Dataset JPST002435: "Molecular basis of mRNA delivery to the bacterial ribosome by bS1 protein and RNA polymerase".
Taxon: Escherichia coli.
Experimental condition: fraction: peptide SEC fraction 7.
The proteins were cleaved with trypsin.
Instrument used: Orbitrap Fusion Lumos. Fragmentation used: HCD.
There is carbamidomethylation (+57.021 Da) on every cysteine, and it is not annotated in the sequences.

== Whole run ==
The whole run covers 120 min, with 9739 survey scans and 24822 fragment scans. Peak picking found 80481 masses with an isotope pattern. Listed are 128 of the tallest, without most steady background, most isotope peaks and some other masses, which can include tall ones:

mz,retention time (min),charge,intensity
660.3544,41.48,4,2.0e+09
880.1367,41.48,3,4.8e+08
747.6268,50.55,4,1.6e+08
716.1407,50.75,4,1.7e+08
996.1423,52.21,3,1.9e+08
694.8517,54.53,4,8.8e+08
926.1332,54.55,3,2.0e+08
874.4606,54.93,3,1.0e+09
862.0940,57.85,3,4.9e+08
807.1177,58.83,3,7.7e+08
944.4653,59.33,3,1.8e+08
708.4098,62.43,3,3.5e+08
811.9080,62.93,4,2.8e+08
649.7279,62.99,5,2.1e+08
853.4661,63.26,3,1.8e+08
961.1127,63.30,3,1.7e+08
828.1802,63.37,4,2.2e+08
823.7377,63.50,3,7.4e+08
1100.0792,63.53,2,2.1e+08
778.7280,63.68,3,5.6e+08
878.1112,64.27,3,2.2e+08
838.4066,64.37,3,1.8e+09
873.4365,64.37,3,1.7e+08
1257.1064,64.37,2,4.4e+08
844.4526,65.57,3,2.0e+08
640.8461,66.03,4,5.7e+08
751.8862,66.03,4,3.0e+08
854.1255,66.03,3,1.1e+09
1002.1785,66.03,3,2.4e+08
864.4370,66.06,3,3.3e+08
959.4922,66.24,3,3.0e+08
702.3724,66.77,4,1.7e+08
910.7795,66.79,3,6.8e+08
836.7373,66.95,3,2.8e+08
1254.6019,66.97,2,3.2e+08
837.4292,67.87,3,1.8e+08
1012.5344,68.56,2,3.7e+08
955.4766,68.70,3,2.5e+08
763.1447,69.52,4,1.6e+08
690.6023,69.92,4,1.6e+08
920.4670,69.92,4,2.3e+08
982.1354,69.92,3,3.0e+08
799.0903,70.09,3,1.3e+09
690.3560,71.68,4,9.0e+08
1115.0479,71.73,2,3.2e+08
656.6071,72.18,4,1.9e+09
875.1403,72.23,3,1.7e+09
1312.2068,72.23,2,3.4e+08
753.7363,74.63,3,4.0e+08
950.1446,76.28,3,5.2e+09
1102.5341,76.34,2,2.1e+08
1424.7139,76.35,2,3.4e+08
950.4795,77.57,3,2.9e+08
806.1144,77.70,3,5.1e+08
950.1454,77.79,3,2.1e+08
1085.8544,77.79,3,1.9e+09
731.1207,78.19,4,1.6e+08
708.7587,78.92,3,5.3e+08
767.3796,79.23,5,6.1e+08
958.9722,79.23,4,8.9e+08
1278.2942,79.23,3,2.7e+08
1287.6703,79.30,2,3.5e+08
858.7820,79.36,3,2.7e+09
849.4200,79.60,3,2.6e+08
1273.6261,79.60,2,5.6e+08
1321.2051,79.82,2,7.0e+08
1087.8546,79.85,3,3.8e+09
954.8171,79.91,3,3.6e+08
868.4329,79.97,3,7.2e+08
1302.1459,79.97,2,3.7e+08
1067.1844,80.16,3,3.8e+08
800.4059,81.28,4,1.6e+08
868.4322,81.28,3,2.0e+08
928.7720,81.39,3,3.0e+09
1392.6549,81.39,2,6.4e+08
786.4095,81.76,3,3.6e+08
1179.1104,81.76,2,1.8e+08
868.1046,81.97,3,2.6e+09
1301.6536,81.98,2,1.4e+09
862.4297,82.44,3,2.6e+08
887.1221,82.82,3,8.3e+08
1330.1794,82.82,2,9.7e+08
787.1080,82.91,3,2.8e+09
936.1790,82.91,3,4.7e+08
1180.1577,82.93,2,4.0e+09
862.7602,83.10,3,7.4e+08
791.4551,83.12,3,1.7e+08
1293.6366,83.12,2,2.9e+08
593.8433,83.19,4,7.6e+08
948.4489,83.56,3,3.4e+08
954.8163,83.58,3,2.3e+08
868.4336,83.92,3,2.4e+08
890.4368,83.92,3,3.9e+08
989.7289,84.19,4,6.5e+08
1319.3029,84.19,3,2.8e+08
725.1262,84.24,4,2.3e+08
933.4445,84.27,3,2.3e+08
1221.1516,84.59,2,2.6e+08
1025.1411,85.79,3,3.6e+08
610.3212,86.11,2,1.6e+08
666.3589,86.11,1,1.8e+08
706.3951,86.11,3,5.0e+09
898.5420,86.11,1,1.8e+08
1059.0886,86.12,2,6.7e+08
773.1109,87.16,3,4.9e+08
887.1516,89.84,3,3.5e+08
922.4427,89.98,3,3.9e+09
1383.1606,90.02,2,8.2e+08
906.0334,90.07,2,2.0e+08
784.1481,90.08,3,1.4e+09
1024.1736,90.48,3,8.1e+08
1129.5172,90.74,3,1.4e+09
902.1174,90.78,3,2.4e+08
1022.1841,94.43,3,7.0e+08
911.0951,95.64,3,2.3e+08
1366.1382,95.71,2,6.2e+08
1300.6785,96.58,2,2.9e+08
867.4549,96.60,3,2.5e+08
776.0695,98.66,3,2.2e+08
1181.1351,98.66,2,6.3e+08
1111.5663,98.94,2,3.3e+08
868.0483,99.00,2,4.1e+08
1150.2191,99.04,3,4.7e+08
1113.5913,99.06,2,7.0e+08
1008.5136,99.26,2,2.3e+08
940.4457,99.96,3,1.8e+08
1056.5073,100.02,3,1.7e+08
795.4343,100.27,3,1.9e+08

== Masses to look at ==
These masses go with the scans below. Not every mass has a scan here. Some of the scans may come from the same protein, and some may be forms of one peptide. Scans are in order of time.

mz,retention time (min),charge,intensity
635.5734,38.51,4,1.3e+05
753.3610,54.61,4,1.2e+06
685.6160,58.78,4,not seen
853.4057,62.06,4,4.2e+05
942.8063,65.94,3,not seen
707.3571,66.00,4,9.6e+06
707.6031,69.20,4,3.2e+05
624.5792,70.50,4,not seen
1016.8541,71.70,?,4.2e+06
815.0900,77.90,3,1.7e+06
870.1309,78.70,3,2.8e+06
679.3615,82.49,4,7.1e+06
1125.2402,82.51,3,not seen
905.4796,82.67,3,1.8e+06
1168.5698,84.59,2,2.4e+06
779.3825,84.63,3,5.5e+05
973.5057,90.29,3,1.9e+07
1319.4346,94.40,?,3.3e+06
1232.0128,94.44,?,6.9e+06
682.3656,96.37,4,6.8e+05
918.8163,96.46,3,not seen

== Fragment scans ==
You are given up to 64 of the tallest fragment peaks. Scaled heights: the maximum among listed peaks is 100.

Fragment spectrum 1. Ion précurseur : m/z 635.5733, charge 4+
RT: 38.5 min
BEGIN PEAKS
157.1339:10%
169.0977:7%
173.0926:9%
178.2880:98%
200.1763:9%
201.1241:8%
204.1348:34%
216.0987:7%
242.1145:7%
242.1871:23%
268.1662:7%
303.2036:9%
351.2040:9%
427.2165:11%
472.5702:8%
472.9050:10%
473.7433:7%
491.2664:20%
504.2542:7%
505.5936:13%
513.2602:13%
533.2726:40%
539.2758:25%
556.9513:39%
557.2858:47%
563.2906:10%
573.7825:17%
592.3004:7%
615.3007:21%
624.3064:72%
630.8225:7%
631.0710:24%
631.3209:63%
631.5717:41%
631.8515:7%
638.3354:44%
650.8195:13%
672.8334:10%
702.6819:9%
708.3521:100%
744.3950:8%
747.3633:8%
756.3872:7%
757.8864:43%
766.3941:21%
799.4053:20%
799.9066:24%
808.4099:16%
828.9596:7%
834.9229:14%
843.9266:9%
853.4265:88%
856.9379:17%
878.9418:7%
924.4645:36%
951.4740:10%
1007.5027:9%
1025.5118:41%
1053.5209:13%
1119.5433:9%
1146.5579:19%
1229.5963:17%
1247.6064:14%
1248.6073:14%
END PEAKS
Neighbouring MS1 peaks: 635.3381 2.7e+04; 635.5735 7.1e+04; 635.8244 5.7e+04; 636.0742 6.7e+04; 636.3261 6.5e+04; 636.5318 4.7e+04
Assigned peaks: 708.3521 b14++, 853.4265 y8, 624.3064 b12++, 631.3209 p-H2O++++ isotope, 638.3354 y6, 757.8864 b15++, 631.5717 p-H2O++++ 2nd isotope, 1025.5118 y10, 924.4645 y9, 204.1348 y2, 539.2758 b16+++, 631.0710 p-H2O++++, 799.9066 b16-H2O++ isotope, 615.3007 b12-H2O++, 766.3941 y7, 799.4053 b16-H2O++, 491.2664 y5, 1146.5579 b11, 573.7825 b11++, 1229.5963 b12-H2O, 808.4099 b16++, 1248.6073 b12 isotope, 1247.6064 b12, 834.9229 b17-H2O++, 1053.5209 b21++, 505.5936 b15+++, 513.2602 y10++, 427.2165 y8++, 472.9050 b14+++ isotope, 672.8334 b13++, 951.4740 b19++, 157.1339 a2, 303.2036 y3, 843.9266 b17++, 1007.5027 y10-H2O, 173.0926 internal-TA, 702.6819 b21+++, 201.1241 internal-SI, 472.5702 b14+++, 473.7433 b9++, 169.0977 internal-PA, 268.1662 internal-PAV, 216.0987 internal-SQ, 504.2542 y10-H2O++
Peptide: ALAHTHSIDAETPAVTASQFGMVGK - 0.99
Source protein: Transcriptional regulatory protein ZraR (zraR, P14375)

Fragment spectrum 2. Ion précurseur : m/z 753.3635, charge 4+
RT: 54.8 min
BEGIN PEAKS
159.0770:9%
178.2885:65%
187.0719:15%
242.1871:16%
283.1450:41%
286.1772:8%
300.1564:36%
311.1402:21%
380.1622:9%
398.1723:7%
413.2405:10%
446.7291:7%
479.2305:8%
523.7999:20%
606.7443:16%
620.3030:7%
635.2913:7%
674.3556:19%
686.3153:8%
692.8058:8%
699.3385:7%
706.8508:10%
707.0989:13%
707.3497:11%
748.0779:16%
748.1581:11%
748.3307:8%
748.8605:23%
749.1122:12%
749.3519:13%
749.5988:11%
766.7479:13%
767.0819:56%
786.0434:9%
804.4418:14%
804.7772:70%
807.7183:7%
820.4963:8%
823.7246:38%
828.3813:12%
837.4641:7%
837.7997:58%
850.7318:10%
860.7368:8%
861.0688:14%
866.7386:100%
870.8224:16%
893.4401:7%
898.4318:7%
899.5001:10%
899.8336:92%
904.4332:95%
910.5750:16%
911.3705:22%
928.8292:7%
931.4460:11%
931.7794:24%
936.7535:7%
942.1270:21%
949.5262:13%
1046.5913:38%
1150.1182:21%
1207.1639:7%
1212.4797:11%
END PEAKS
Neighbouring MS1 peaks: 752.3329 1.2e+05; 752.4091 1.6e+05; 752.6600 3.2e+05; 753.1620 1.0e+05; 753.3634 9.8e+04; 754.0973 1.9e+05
Assigned peaks: 866.7386 y23+++, 904.4332 y24+++, 823.7246 y22+++, 300.1564 b3, 748.8605 p-H2O++++, 942.1270 y25+++, 187.0719 b2, 749.3519 y13++, 828.3813 y15++, 749.1122 p-NH3++++, 707.3497 b13++ isotope, 706.8508 b13++, 413.2405 b4, 159.0770 a2, 692.8058 y12++, 635.2913 y11++, 620.3030 y5, 446.7291 y8++
Peptide: DALLENVTVREDGTIDFDDGSKTENTR - 0.90
Source protein: Phosphoenolpyruvate carboxykinase (ATP) (pckA, Q8X733)

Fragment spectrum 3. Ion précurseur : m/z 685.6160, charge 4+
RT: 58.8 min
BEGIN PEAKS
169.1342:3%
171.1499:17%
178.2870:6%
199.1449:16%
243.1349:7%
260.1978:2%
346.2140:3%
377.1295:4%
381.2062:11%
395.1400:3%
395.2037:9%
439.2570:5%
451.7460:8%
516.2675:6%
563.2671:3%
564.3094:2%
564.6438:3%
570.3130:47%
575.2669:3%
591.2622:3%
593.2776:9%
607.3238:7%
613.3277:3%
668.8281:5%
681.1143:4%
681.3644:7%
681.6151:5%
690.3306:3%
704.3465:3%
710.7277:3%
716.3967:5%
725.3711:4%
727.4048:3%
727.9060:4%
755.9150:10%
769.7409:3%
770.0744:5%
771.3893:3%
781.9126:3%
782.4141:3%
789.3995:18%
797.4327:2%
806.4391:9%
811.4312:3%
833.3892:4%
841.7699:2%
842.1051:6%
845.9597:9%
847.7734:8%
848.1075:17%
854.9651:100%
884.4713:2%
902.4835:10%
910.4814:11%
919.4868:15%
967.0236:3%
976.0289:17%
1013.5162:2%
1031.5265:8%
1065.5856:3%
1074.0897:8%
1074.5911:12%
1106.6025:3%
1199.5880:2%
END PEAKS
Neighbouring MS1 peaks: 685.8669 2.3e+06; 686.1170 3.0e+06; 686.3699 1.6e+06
Assigned peaks: 854.9651 y15++, 570.3130 y15+++, 789.3995 b7, 171.1499 a2, 976.0289 y17++, 848.1075 y22+++ isotope, 199.1449 b2, 919.4868 y16++, 1074.5911 y19++ isotope, 910.4814 y16-H2O++, 755.9150 y13++, 902.4835 b8, 593.2776 b5, 845.9597 y15-H2O++, 806.4391 y14++, 847.7734 y22+++, 1031.5265 b9, 1074.0897 y19++, 681.3644 p-NH3++++, 243.1349 internal-LE, 770.0744 y20+++ isotope, 681.6151 p-NH3++++ isotope, 716.3967 y19+++, 439.2570 internal-PVLE, 681.1143 p-H2O++++, 377.1295 internal-FSC-H2O, 727.9060 y12++ isotope, 1106.6025 y9, 690.3306 b6, 1065.5856 y19-NH3++, 346.2140 b3, 613.3277 y16+++, 575.2669 b5-H2O, 727.4048 y12++, 769.7409 y20+++, 771.3893 b7-H2O, 395.1400 internal-FSC, 967.0236 y17-H2O++, 797.4327 y14-H2O++, 260.1978 y2, 1013.5162 b9-H2O, 884.4713 b8-H2O
Peptide: VVFSCPVLEPTGPLHTQFGYHIIK - 0.99
Source protein: Peptidyl-prolyl cis-trans isomerase C (ppiC, P0A9L7)

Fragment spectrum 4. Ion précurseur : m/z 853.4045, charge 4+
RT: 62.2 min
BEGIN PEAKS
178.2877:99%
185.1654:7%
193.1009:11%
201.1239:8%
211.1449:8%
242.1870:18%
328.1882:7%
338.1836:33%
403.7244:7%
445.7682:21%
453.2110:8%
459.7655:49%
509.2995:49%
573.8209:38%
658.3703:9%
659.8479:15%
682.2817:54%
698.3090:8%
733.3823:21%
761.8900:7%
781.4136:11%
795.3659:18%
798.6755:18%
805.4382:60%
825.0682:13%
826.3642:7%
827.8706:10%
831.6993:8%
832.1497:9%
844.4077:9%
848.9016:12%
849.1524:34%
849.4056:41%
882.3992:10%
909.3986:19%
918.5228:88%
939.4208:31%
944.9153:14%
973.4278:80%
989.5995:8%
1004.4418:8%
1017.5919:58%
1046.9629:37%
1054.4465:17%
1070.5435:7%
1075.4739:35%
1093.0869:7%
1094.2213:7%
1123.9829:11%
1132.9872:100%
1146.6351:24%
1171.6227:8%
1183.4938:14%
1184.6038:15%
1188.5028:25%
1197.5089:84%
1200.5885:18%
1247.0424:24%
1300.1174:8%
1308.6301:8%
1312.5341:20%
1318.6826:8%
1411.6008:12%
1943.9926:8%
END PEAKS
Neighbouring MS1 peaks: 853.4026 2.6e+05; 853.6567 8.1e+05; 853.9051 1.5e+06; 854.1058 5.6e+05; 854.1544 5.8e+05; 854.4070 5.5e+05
Assigned peaks: 1132.9872 y20++, 918.5228 b7, 1197.5089 y21++, 973.4278 y17++, 805.4382 b6, 1017.5919 b8, 682.2817 y5, 459.7655 b7++, 509.2995 b8++, 849.4056 p-NH3++++ isotope, 573.8209 b9++, 1046.9629 y18++, 1075.4739 y19++, 849.1524 p-NH3++++, 338.1836 y2, 939.4208 y8, 1188.5028 y21-H2O++, 1146.6351 b9, 1247.0424 y22++, 733.3823 b12++, 1312.5341 y11, 909.3986 y15++, 795.3659 y6, 798.6755 y21+++, 1054.4465 y9, 659.8479 b11++, 944.9153 y16++, 1183.4938 y10, 1411.6008 y12, 848.9016 p-H2O++++, 1123.9829 y20-H2O++, 882.3992 y7, 827.8706 y14++, 658.3703 b5, 453.2110 y3, 831.6993 y22+++, 1318.6826 b11, 1300.1174 b23-NH3++, 1308.6301 b23++, 698.3090 y18+++, 211.1449 internal-PL, 201.1239 internal-SI, 989.5995 a8, 761.8900 b13++
Peptide: YQRPLFIVEN(deam)GFGAYDKVEEDGSINDDYR - 0.98
Source protein: 6-phospho-beta-glucosidase BglA (bglA, Q46829)

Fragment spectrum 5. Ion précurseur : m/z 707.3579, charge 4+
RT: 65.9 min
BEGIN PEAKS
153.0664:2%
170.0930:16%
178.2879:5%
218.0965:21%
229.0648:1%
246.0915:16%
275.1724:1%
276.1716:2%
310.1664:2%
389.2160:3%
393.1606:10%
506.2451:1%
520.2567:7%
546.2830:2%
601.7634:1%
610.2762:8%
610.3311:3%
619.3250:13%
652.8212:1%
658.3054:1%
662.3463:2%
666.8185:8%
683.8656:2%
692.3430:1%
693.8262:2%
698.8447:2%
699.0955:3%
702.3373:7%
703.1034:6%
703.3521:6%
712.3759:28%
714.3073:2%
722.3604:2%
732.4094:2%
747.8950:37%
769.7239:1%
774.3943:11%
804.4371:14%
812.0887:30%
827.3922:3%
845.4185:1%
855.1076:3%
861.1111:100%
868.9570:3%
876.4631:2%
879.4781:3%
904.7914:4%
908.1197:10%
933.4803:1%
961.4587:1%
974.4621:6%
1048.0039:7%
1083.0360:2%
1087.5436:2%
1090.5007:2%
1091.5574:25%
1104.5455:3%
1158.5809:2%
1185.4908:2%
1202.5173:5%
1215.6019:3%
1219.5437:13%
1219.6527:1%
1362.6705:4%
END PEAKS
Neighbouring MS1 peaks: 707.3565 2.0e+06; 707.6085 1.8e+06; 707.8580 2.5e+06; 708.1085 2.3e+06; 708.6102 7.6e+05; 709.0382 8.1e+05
Assigned peaks: 861.1111 y23+++, 747.8950 y14++, 812.0887 y22+++, 712.3759 y13++, 1091.5574 y10, 218.0965 a2, 246.0915 b2, 804.4371 y15++, 619.3250 y6, 1219.5437 b10, 774.3943 y21+++, 393.1606 b3, 610.2762 b10++, 666.8185 b11++, 1048.0039 b18++, 520.2567 y5, 702.3373 b12++, 974.4621 b17++, 703.3521 internal-PDFIVM, 703.1034 p-NH3++++, 1202.5173 b10-NH3, 904.7914 y24+++, 868.9570 y16++, 879.4781 y8, 610.3311 y11++, 1104.5455 b19++, 389.2160 y4, 1090.5007 b9, 722.3604 y20+++, 732.4094 y7, 310.1664 y6++, 662.3463 b5, 1083.0360 y20++, 683.8656 y12++, 693.8262 b12-NH3++, 546.2830 y10++, 276.1716 internal-FK, 506.2451 b4, 769.7239 b20+++, 961.4587 b8, 229.0648 b2-NH3, 933.4803 y17++, 601.7634 b10-NH3++, 658.3054 b11-NH3++, 275.1724 y3, 1219.6527 y11
Peptide: NMFIRPSDEELAGFKPDFIVMNGAK - 0.99
Source protein: Phosphoenolpyruvate carboxykinase (ATP) (pckA, Q8X733)

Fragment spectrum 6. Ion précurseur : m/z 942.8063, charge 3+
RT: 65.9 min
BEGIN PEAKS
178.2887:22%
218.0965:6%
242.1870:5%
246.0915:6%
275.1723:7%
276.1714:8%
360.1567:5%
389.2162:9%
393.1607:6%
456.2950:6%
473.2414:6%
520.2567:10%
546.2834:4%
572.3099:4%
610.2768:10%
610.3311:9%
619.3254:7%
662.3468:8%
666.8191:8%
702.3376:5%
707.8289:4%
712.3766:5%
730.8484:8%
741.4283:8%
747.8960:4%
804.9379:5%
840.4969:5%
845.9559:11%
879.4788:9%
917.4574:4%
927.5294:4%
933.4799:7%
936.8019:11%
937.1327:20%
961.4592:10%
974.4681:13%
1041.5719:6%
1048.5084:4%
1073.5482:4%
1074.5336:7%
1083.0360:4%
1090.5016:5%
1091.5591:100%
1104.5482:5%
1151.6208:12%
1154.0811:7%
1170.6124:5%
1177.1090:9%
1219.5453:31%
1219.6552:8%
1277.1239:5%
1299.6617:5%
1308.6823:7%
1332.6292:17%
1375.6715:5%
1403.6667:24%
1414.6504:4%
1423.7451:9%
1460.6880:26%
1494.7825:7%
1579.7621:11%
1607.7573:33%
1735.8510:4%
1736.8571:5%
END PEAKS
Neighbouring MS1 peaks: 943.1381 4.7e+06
The same neutral mass as scan 5, at another charge and at about the same time. Recurring here: that scan's y10, y10++, y11, y11++, y13++, y14++, y17++ and y20++.
Assigned peaks: 1091.5591 y10, 1607.7573 b14, 1219.5453 b10, 1460.6880 b13, 1403.6667 b12, 937.1327 p-NH3+++, 1332.6292 b11, 974.4681 b17++, 1579.7621 a14, 936.8019 p-H2O+++, 610.2768 b10++, 961.4592 b8, 520.2567 y5, 1423.7451 y13, 389.2162 y4, 879.4788 y8, 610.3311 y11++, 666.8191 b11++, 1219.6552 y11, 662.3468 b5, 276.1714 internal-FK, 730.8484 b13++, 275.1723 y3, 1074.5336 y10-NH3, 1154.0811 b20++, 933.4799 y17++, 1494.7825 y14, 619.3254 y6, 393.1607 b3, 246.0915 b2, 473.2414 internal-PDFI, 218.0965 a2, 712.3766 y13++, 702.3376 b12++, 1104.5482 b19++, 1736.8571 b15 isotope, 360.1567 internal-PDF, 1090.5016 b9, 1375.6715 a12, 1735.8510 b15, 572.3099 internal-PDFIV, 1083.0360 y20++, 747.8960 y14++, 546.2834 y10++, 1073.5482 y10-H2O
Peptide: NMFIRPSDEELAGFKPDFIVMNGAK - 0.99
Source protein: Phosphoenolpyruvate carboxykinase (ATP) (pckA, Q8X733)

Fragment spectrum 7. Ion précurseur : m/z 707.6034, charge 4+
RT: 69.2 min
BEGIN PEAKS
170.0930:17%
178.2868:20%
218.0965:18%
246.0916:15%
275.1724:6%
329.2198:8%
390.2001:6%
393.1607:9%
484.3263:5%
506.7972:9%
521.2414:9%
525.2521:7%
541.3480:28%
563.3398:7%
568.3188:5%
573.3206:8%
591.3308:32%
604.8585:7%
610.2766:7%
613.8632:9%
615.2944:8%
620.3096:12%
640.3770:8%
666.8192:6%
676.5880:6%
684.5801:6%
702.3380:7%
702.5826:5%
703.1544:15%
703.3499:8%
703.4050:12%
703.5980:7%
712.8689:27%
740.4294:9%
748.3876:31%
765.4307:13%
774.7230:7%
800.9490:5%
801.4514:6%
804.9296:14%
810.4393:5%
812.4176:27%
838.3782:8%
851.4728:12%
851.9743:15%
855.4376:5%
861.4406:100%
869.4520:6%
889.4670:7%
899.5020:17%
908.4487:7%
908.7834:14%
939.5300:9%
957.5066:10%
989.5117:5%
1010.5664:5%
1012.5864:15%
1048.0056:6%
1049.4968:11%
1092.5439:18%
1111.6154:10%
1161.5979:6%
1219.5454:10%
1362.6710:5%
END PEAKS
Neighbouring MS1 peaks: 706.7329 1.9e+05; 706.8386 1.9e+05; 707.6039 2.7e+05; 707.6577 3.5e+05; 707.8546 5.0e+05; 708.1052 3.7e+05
Against scan 5, this peptide measures about 0.98 Da heavier. Shared peaks include scan 5's b2, b3, b10, b10++, b11++, b12++, b18++ and y3. Moved by the same mass, divided by the ion's charge: that scan's y4 to 390.2001, y5 to 521.2414, y6 to 620.3096, y10 to 1092.5439, y13++ to 712.8689.
Assigned peaks: 861.4406 y23+++, 748.3876 y14++, 812.4176 y22+++, 712.8689 y13++, 218.0965 a2, 1092.5439 y10, 246.0916 b2, 804.9296 y15++, 620.3096 y6, 1219.5454 b10, 521.2414 y5, 393.1607 b3, 703.3499 p-NH3++++, 908.4487 b16-NH3++, 703.5980 p-NH3++++ isotope, 774.7230 y21+++, 702.3380 b12++, 610.2766 b10++, 666.8192 b11++, 1048.0056 b18++, 275.1724 y3, 390.2001 y4, 869.4520 y16++
Peptide: NMFIRPSDEELAGFKPDFIVMN(deam)GAK - 0.98
Source protein: Phosphoenolpyruvate carboxykinase (ATP) (pckA, Q8X733)

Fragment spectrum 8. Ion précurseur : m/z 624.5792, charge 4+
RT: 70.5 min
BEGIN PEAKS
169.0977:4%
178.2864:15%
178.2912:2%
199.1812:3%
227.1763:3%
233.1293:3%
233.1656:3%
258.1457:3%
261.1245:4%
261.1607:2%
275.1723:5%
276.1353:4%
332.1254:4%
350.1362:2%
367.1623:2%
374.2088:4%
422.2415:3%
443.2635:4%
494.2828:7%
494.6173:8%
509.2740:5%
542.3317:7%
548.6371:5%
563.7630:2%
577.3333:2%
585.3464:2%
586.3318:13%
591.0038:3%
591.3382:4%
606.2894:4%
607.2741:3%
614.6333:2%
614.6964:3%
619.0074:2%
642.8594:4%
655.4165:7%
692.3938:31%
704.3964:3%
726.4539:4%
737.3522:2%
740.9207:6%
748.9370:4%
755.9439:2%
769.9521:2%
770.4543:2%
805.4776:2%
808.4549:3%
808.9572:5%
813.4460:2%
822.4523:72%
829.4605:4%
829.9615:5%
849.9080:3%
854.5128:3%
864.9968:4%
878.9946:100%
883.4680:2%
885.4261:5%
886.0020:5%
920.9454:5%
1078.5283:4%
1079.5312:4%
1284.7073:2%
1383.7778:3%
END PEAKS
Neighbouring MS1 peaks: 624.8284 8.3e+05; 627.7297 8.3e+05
Assigned peaks: 542.3317 y6, 655.4165 y7, 920.9454 b17++, 885.4261 b16++, 443.2635 y5, 726.4539 y8, 849.9080 b15++, 233.1656 a2, 854.5128 y10, 737.3522 b12++, 261.1607 b2
Peptide: LFIDNFDKYTDTPAGAALVAAGPK - 0.90
Source protein: Phosphoenolpyruvate carboxykinase (ATP) (pckA, Q8X733)

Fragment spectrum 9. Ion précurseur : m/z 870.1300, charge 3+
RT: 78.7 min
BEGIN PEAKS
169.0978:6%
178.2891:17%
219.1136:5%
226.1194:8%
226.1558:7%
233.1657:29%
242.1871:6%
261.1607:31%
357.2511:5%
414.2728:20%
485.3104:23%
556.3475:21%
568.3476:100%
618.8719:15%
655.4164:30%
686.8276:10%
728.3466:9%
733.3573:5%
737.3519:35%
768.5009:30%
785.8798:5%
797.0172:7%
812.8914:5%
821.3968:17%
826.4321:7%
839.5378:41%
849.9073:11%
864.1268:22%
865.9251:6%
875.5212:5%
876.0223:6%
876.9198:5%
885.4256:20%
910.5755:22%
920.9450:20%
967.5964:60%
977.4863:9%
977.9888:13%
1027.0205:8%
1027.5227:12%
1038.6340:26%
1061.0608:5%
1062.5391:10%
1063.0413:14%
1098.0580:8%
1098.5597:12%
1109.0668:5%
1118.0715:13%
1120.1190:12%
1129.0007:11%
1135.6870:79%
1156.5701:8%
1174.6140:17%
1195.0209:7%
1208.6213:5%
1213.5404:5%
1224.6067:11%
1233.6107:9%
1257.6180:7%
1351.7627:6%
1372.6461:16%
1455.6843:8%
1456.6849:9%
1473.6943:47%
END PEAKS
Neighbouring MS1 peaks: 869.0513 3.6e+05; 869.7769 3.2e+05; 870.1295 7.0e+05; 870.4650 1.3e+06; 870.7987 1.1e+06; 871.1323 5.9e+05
Compared with scan 8, the neutral mass is about 113.08 Da heavier. The peaks in common include scan 8's b2, b12++, b15++, b16++ and b17++. Moved by the same mass: that scan's y5 to 556.3475 (y6 here), y6 to 655.4164 (y7 here), y7 to 768.5009 (y8 here), y8 to 839.5378 (y9 here), y10 to 967.5964 (y11 here).
Assigned peaks: 568.3476 y13++, 1135.6870 y13, 967.5964 y11, 1473.6943 b12, 839.5378 y9, 737.3519 b12++, 261.1607 b2, 655.4164 y7, 768.5009 y8, 233.1657 a2, 1038.6340 y12, 485.3104 y5, 910.5755 y10, 864.1268 p-H2O+++, 556.3475 y6, 885.4256 b16++, 414.2728 y4, 920.9450 b17++, 1174.6140 y23++, 821.3968 b14++, 1372.6461 b11, 618.8719 y14++, 1063.0413 b20++ isotope, 1118.0715 y22++, 977.9888 b18++ isotope, 1098.5597 b21++ isotope, 1027.5227 b19++ isotope, 849.9073 b15++, 686.8276 b11++, 1062.5391 b20++, 1456.6849 b12-H2O isotope, 977.4863 b18++, 728.3466 b12-H2O++, 1455.6843 b12-H2O, 1027.0205 b19++, 1098.0580 b21++, 226.1194 internal-PAG, 1156.5701 b9, 1257.6180 b10, 226.1558 internal-PK, 242.1871 y2-H2O, 1351.7627 y15, 169.0978 internal-PA, 876.9198 b16-NH3++, 785.8798 b13++, 733.3573 b6-NH3, 357.2511 y3, 1109.0668 y22-H2O++
Peptide: LFIDNFDKYTDTPAGAALVAAGPKL - 0.99
Source protein: Phosphoenolpyruvate carboxykinase (ATP) (pckA, Q8X733)

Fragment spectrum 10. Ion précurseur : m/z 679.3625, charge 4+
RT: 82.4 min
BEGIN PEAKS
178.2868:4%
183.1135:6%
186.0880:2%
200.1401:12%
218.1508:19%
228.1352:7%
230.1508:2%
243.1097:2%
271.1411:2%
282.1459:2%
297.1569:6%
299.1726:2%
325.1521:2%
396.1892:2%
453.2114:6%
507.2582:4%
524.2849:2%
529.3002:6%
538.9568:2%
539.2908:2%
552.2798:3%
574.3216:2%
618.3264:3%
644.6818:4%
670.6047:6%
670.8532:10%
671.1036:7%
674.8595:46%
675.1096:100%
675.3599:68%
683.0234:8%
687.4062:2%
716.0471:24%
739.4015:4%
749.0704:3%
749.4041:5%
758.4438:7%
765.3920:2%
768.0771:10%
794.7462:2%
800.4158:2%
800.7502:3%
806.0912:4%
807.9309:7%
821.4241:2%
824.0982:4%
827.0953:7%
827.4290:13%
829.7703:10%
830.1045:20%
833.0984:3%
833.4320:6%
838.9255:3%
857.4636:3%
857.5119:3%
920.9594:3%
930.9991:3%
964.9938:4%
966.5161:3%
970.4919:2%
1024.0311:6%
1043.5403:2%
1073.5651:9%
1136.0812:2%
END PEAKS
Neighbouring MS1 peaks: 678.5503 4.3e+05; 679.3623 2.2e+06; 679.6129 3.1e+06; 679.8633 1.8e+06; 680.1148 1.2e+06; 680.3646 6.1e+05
Assigned peaks: 675.1096 p-NH3++++, 675.3599 p-NH3++++ isotope, 674.8595 p-H2O++++, 716.0471 y19+++, 830.1045 y23+++ isotope, 218.1508 y2, 200.1401 a2, 768.0771 y21+++, 829.7703 y23+++, 1073.5651 y19++, 683.0234 y18+++, 807.9309 y14++, 758.4438 y7, 228.1352 b2, 453.2114 b5-NH3, 529.3002 y5, 1024.0311 y18++, 833.4320 b23+++ isotope, 749.4041 y20+++ isotope, 806.0912 y22+++, 644.6818 y17+++, 739.4015 y13++, 552.2798 b6-NH3, 749.0704 y20+++, 966.5161 y17++, 930.9991 y16++, 857.4636 y15++, 838.9255 b16-H2O++, 857.5119 y8, 833.0984 b23+++, 186.0880 internal-AN, 271.1411 internal-NGV, 243.1097 internal-ANG, 539.2908 y14+++ isotope, 299.1726 b3, 282.1459 b3-NH3, 230.1508 internal-TK, 970.4919 b18-NH3++, 765.3920 b8-H2O, 396.1892 b4-NH3, 538.9568 y14+++
Peptide: QVANGVVDAFVHTVEQYVTKPVDAK - 0.99
Source protein: NADPH-dependent aldehyde reductase YqhD (yqhD, Q46856)

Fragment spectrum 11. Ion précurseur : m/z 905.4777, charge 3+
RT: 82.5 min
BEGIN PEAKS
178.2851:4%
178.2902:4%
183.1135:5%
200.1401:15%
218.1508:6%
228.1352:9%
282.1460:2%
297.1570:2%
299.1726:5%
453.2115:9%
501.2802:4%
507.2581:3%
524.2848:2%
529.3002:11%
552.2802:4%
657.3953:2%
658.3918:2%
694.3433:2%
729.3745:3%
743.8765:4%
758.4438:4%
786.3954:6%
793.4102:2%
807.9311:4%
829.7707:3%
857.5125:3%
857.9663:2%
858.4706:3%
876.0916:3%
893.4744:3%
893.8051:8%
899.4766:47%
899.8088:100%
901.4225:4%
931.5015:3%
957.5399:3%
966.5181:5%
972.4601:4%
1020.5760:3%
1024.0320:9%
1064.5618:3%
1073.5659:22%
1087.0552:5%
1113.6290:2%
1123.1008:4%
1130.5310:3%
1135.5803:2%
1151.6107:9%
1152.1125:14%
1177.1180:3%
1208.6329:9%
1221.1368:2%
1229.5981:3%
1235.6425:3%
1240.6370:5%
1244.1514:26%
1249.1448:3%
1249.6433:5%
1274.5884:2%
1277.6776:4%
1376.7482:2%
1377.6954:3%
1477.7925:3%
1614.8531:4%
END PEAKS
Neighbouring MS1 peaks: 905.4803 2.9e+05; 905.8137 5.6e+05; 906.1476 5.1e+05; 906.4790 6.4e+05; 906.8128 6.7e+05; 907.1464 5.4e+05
Same neutral mass as scan 10, in a different charge state and at about the same time. The peaks in common include scan 10's y5, y7, y8, y14++, y17++, y18++, y19++ and y23+++.
Assigned peaks: 899.8088 p-NH3+++, 899.4766 p-H2O+++, 1244.1514 y23++, 1073.5659 y19++, 200.1401 a2, 1152.1125 y21++ isotope, 529.3002 y5, 1024.0320 y18++, 1208.6329 y22++, 228.1352 b2, 1151.6107 y21++, 453.2115 b5-NH3, 218.1508 y2, 966.5181 y17++, 1249.6433 b23++ isotope, 1240.6370 b23-NH3++, 299.1726 b3, 552.2802 b6-NH3, 807.9311 y14++, 1123.1008 y20++, 758.4438 y7, 1614.8531 y14, 1277.6776 y11, 1235.6425 y23-NH3++, 1477.7925 y13, 857.5125 y8, 1249.1448 b23++, 1020.5760 y9, 829.7707 y23+++, 1064.5618 y19-H2O++, 282.1460 b3-NH3, 657.3953 y6, 1376.7482 y12
Peptide: QVANGVVDAFVHTVEQYVTKPVDAK - 0.99
Source protein: NADPH-dependent aldehyde reductase YqhD (yqhD, Q46856)

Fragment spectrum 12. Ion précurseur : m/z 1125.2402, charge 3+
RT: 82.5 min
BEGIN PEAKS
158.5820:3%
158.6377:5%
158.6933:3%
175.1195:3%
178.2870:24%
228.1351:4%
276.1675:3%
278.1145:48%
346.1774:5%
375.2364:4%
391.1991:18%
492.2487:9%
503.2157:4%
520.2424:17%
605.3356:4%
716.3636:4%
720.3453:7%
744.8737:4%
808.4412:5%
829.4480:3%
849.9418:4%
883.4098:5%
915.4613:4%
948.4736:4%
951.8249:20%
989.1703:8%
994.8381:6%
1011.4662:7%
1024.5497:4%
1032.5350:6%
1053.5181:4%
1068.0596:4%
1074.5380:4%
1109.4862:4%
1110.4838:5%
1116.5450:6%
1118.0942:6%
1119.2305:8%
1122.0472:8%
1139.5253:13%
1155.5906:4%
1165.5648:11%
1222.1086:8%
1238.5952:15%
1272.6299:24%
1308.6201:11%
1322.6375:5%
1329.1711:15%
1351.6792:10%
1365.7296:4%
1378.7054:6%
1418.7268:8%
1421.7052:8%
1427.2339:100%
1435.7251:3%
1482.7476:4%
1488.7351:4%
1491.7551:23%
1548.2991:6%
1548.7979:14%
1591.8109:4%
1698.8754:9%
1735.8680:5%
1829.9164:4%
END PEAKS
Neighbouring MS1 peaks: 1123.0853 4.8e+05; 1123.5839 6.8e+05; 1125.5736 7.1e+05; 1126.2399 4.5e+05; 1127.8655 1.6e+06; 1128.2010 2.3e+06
Assigned peaks: 1427.2339 y24++, 278.1145 b2, 1272.6299 y21++, 1491.7551 y25++, 391.1991 b3, 520.2424 b4, 1238.5952 y10, 1329.1711 y22++, 1548.7979 y26++ isotope, 1139.5253 y9, 1165.5648 y19++, 1351.6792 y11, 492.2487 a4, 1698.8754 y14, 1122.0472 y18++, 1418.7268 y24-NH3++, 1119.2305 p-NH3+++, 1222.1086 y20++, 720.3453 y6, 1011.4662 y8, 1032.5350 y26+++, 1378.7054 y23++, 994.8381 y25+++, 1548.2991 y26++, 883.4098 y7, 228.1351 internal-NI, 849.9418 y14++, 1068.0596 b18++, 1488.7351 y12, 1053.5181 y17++, 1482.7476 y25-H2O++, 744.8737 y12++, 915.4613 y15++, 1829.9164 y15, 503.2157 b4-NH3, 716.3636 b6, 829.4480 b7, 175.1195 y1
Peptide: YNIEPVITLSHFEMPLHLVQQYGSWTNR isolated at M+1 - 0.99
Source protein: 6-phospho-beta-glucosidase BglA (bglA, Q46829)

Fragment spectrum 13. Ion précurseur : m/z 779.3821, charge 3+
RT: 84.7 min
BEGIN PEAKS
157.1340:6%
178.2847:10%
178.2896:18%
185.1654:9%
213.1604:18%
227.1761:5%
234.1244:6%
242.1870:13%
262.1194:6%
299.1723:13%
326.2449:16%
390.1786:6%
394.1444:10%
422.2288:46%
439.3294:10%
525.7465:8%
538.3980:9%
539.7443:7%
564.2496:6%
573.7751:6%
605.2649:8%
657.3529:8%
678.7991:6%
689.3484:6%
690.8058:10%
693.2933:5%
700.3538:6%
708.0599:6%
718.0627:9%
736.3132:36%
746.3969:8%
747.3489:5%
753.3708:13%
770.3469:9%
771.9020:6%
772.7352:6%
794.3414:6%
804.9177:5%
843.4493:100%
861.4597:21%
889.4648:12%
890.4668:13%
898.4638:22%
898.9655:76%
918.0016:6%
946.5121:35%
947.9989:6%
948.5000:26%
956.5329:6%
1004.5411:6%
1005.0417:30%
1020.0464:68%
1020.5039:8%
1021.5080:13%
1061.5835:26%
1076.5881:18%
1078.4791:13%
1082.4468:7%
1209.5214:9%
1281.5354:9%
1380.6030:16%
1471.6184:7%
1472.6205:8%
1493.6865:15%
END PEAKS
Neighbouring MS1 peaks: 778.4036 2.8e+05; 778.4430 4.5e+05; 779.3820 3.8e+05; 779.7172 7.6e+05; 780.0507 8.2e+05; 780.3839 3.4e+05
Assigned peaks: 843.4493 y9, 422.2288 y9++, 1380.6030 b12, 1493.6865 b13, 1281.5354 b11, 746.3969 y8, 771.9020 y15++, 794.3414 b7, 956.5329 y10, 700.3538 internal-PMMQVI, 564.2496 b5, 693.2933 b6
Peptide: GFMEVETPMMQVIPGGAAARPF - 0.90
Source protein: Lysine--tRNA ligase (lysS, Q8XD57)

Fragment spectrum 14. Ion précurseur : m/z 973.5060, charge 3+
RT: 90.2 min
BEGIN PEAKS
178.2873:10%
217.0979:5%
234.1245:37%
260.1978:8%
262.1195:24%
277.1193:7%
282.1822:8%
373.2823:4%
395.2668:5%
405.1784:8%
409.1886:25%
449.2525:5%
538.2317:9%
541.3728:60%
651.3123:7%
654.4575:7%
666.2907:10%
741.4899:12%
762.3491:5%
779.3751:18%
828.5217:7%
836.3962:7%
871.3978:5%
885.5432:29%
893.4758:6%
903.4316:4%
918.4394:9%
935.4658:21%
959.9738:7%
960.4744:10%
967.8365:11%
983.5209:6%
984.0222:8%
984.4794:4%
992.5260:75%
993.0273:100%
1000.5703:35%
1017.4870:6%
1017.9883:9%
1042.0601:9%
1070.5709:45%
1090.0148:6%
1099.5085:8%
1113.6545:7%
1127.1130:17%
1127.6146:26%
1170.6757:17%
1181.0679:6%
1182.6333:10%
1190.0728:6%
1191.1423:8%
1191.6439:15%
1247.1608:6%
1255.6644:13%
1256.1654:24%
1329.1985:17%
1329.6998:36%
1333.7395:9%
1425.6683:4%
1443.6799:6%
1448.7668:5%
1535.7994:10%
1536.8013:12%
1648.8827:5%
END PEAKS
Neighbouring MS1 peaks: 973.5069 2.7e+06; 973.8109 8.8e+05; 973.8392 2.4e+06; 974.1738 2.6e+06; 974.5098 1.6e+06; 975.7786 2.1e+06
Assigned peaks: 993.0273 y19++ isotope, 992.5260 y19++, 541.3728 y5, 1070.5709 y21++, 234.1245 a2, 1329.6998 y25++ isotope, 1000.5703 y10, 885.5432 y9, 1127.6146 y22++ isotope, 409.1886 b3, 262.1195 b2, 1256.1654 y24++ isotope, 935.4658 b8, 779.3751 b6, 1127.1130 y22++, 1170.6757 y12, 1329.1985 y25++, 1191.6439 y23++ isotope, 1255.6644 y24++, 741.4899 y7, 1536.8013 y15 isotope, 967.8365 p-NH3+++, 960.4744 b17++ isotope, 1535.7994 y15, 666.2907 b5, 1182.6333 y23-NH3++, 538.2317 b4, 918.4394 b8-NH3, 1017.9883 b18++ isotope, 1333.7395 y13, 1042.0601 y20++, 405.1784 internal-FEQ, 260.1978 y2, 282.1822 internal-IPA, 984.0222 y19-H2O++ isotope, 1191.1423 y23++, 828.5217 y8, 959.9738 b17++, 1113.6545 y11, 836.3962 b7, 651.3123 internal-PTHLSD, 654.4575 y6, 277.1193 internal-FE, 1181.0679 b22-NH3++, 1017.4870 b18++, 893.4758 y17++, 983.5209 y19-H2O++, 1247.1608 y24-NH3++, 762.3491 b6-NH3, 395.2668 internal-IPAL, 449.2525 internal-PTHL, 1448.7668 y14, 1648.8827 y16, 903.4316 b16++, 373.2823 y3
Peptide: NFFEQLGVPTHLSDYGLDGSSIPALLK - 0.99
Source protein: NADPH-dependent aldehyde reductase YqhD (yqhD, Q46856)

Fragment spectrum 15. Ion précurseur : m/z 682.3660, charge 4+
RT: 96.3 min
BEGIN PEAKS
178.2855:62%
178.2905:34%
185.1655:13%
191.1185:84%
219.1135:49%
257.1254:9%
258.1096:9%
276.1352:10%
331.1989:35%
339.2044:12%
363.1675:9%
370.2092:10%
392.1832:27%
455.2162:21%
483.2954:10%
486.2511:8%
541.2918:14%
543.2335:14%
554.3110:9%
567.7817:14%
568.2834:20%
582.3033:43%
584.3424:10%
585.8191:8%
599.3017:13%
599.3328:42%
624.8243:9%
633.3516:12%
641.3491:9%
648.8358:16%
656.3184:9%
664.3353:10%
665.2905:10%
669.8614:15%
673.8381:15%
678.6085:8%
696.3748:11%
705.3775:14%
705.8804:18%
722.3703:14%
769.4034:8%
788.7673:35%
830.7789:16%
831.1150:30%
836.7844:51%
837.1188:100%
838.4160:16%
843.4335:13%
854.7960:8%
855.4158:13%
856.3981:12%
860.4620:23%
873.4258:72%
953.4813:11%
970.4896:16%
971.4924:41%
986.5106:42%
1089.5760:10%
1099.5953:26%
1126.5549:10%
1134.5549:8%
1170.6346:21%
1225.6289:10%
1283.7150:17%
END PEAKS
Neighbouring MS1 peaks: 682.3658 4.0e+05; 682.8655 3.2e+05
Assigned peaks: 837.1188 y24+++ isotope, 191.1185 a2, 873.4258 y8, 836.7844 y24+++, 219.1135 b2, 582.3033 y6, 986.5106 y9, 331.1989 y3, 788.7673 y22+++, 1099.5953 y10, 860.4620 y25+++, 1170.6346 y11, 1283.7150 y12, 722.3703 b14++, 541.2918 y10-H2O++, 855.4158 y8-H2O, 633.3516 y12-H2O++, 856.3981 y8-NH3, 276.1352 b3, 363.1675 b4, 585.8191 y11++
Peptide: FAGSPLGHEFTSLVLALLW(kyn)TGGHPSK - 0.40
Source protein: Alkyl hydroperoxide reductase subunit F (ahpF, P35340), if the peptide is right

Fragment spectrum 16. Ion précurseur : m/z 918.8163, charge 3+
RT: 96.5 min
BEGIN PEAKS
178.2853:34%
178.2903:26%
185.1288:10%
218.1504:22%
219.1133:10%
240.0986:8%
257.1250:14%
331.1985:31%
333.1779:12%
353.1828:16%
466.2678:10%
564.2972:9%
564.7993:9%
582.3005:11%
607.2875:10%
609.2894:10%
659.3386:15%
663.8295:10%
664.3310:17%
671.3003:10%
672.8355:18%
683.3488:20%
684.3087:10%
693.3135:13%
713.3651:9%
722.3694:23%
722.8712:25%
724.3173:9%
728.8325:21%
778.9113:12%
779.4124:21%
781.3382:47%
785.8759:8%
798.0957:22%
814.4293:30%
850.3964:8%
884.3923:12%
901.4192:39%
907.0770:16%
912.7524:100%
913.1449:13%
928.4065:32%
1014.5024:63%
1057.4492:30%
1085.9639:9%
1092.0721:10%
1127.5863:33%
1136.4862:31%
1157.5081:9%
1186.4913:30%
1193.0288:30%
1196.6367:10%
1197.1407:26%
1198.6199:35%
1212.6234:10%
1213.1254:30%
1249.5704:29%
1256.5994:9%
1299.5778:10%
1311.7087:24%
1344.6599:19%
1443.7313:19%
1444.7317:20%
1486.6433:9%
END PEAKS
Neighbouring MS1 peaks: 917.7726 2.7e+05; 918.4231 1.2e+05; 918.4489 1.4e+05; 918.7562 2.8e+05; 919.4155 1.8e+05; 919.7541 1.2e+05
Assigned peaks: 1014.5024 y9, 901.4192 y8, 1198.6199 y11, 1127.5863 y10, 331.1985 y3, 814.4293 b16++, 1197.1407 y22++ isotope, 722.8712 b14++ isotope, 1311.7087 y12, 722.3694 b14++, 779.4124 b15++ isotope, 683.3488 y7, 1444.7317 b14 isotope, 1443.7313 b14, 1344.6599 b13, 672.8355 b13++, 913.1449 p-NH3+++, 884.3923 y8-NH3, 778.9113 b15++, 582.3005 y6, 219.1133 b2, 1196.6367 y22++, 663.8295 b13-H2O++, 1212.6234 b23++, 607.2875 b12-H2O++, 713.3651 b14-H2O++, 564.7993 y10++ isotope, 564.2972 y10++
Peptide: FAGSPLGHEFTSLVLALLW(diox)TGGHPSK - 0.40
Source protein: Alkyl hydroperoxide reductase subunit F (ahpF, P35340), if the peptide is right

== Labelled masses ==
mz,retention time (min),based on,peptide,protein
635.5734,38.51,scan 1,ALAHTHSIDAETPAVTASQFGMVGK,zraR
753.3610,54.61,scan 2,DALLENVTVREDGTIDFDDGSKTENTR,pckA
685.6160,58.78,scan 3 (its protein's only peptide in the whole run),VVFSCPVLEPTGPLHTQFGYHIIK,ppiC (rests on one peptide)
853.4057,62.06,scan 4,YQRPLFIVEN(deam)GFGAYDKVEEDGSINDDYR,bglA
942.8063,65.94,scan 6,NMFIRPSDEELAGFKPDFIVMNGAK,pckA
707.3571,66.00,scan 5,NMFIRPSDEELAGFKPDFIVMNGAK,pckA
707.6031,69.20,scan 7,NMFIRPSDEELAGFKPDFIVMN(deam)GAK,pckA
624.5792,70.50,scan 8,LFIDNFDKYTDTPAGAALVAAGPK,pckA
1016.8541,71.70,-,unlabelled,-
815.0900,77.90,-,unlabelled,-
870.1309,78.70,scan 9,LFIDNFDKYTDTPAGAALVAAGPKL,pckA
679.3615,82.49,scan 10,QVANGVVDAFVHTVEQYVTKPVDAK,yqhD
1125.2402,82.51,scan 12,YNIEPVITLSHFEMPLHLVQQYGSWTNR isolated at M+1,bglA
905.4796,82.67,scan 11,QVANGVVDAFVHTVEQYVTKPVDAK,yqhD
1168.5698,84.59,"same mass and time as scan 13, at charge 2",GFMEVETPMMQVIPGGAAARPF,lysS
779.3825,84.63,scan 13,GFMEVETPMMQVIPGGAAARPF,lysS
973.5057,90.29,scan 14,NFFEQLGVPTHLSDYGLDGSSIPALLK,yqhD
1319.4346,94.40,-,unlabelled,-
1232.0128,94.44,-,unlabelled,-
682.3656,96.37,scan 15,FAGSPLGHEFTSLVLALLW(kyn)TGGHPSK (only a guess),"ahpF, if the peptide is right"
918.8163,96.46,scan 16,FAGSPLGHEFTSLVLALLW(diox)TGGHPSK (only a guess),"ahpF, if the peptide is right"

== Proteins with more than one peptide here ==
- Scans 2, 5, 6, 7, 8 and 9: 4 peptides of Phosphoenolpyruvate carboxykinase (ATP) (pckA, Q8X733). These scans cover residues 150-174, 307-333 and 516-540 of its 540 residues.
- Scans 4 and 12: 2 peptides of 6-phospho-beta-glucosidase BglA (bglA, Q46829). These scans cover residues 124-151 and 369-397 of its 479 residues.
- Scans 10, 11 and 14: 2 peptides of NADPH-dependent aldehyde reductase YqhD (yqhD, Q46856). These scans cover residues 187-211 and 332-358 of its 387 residues.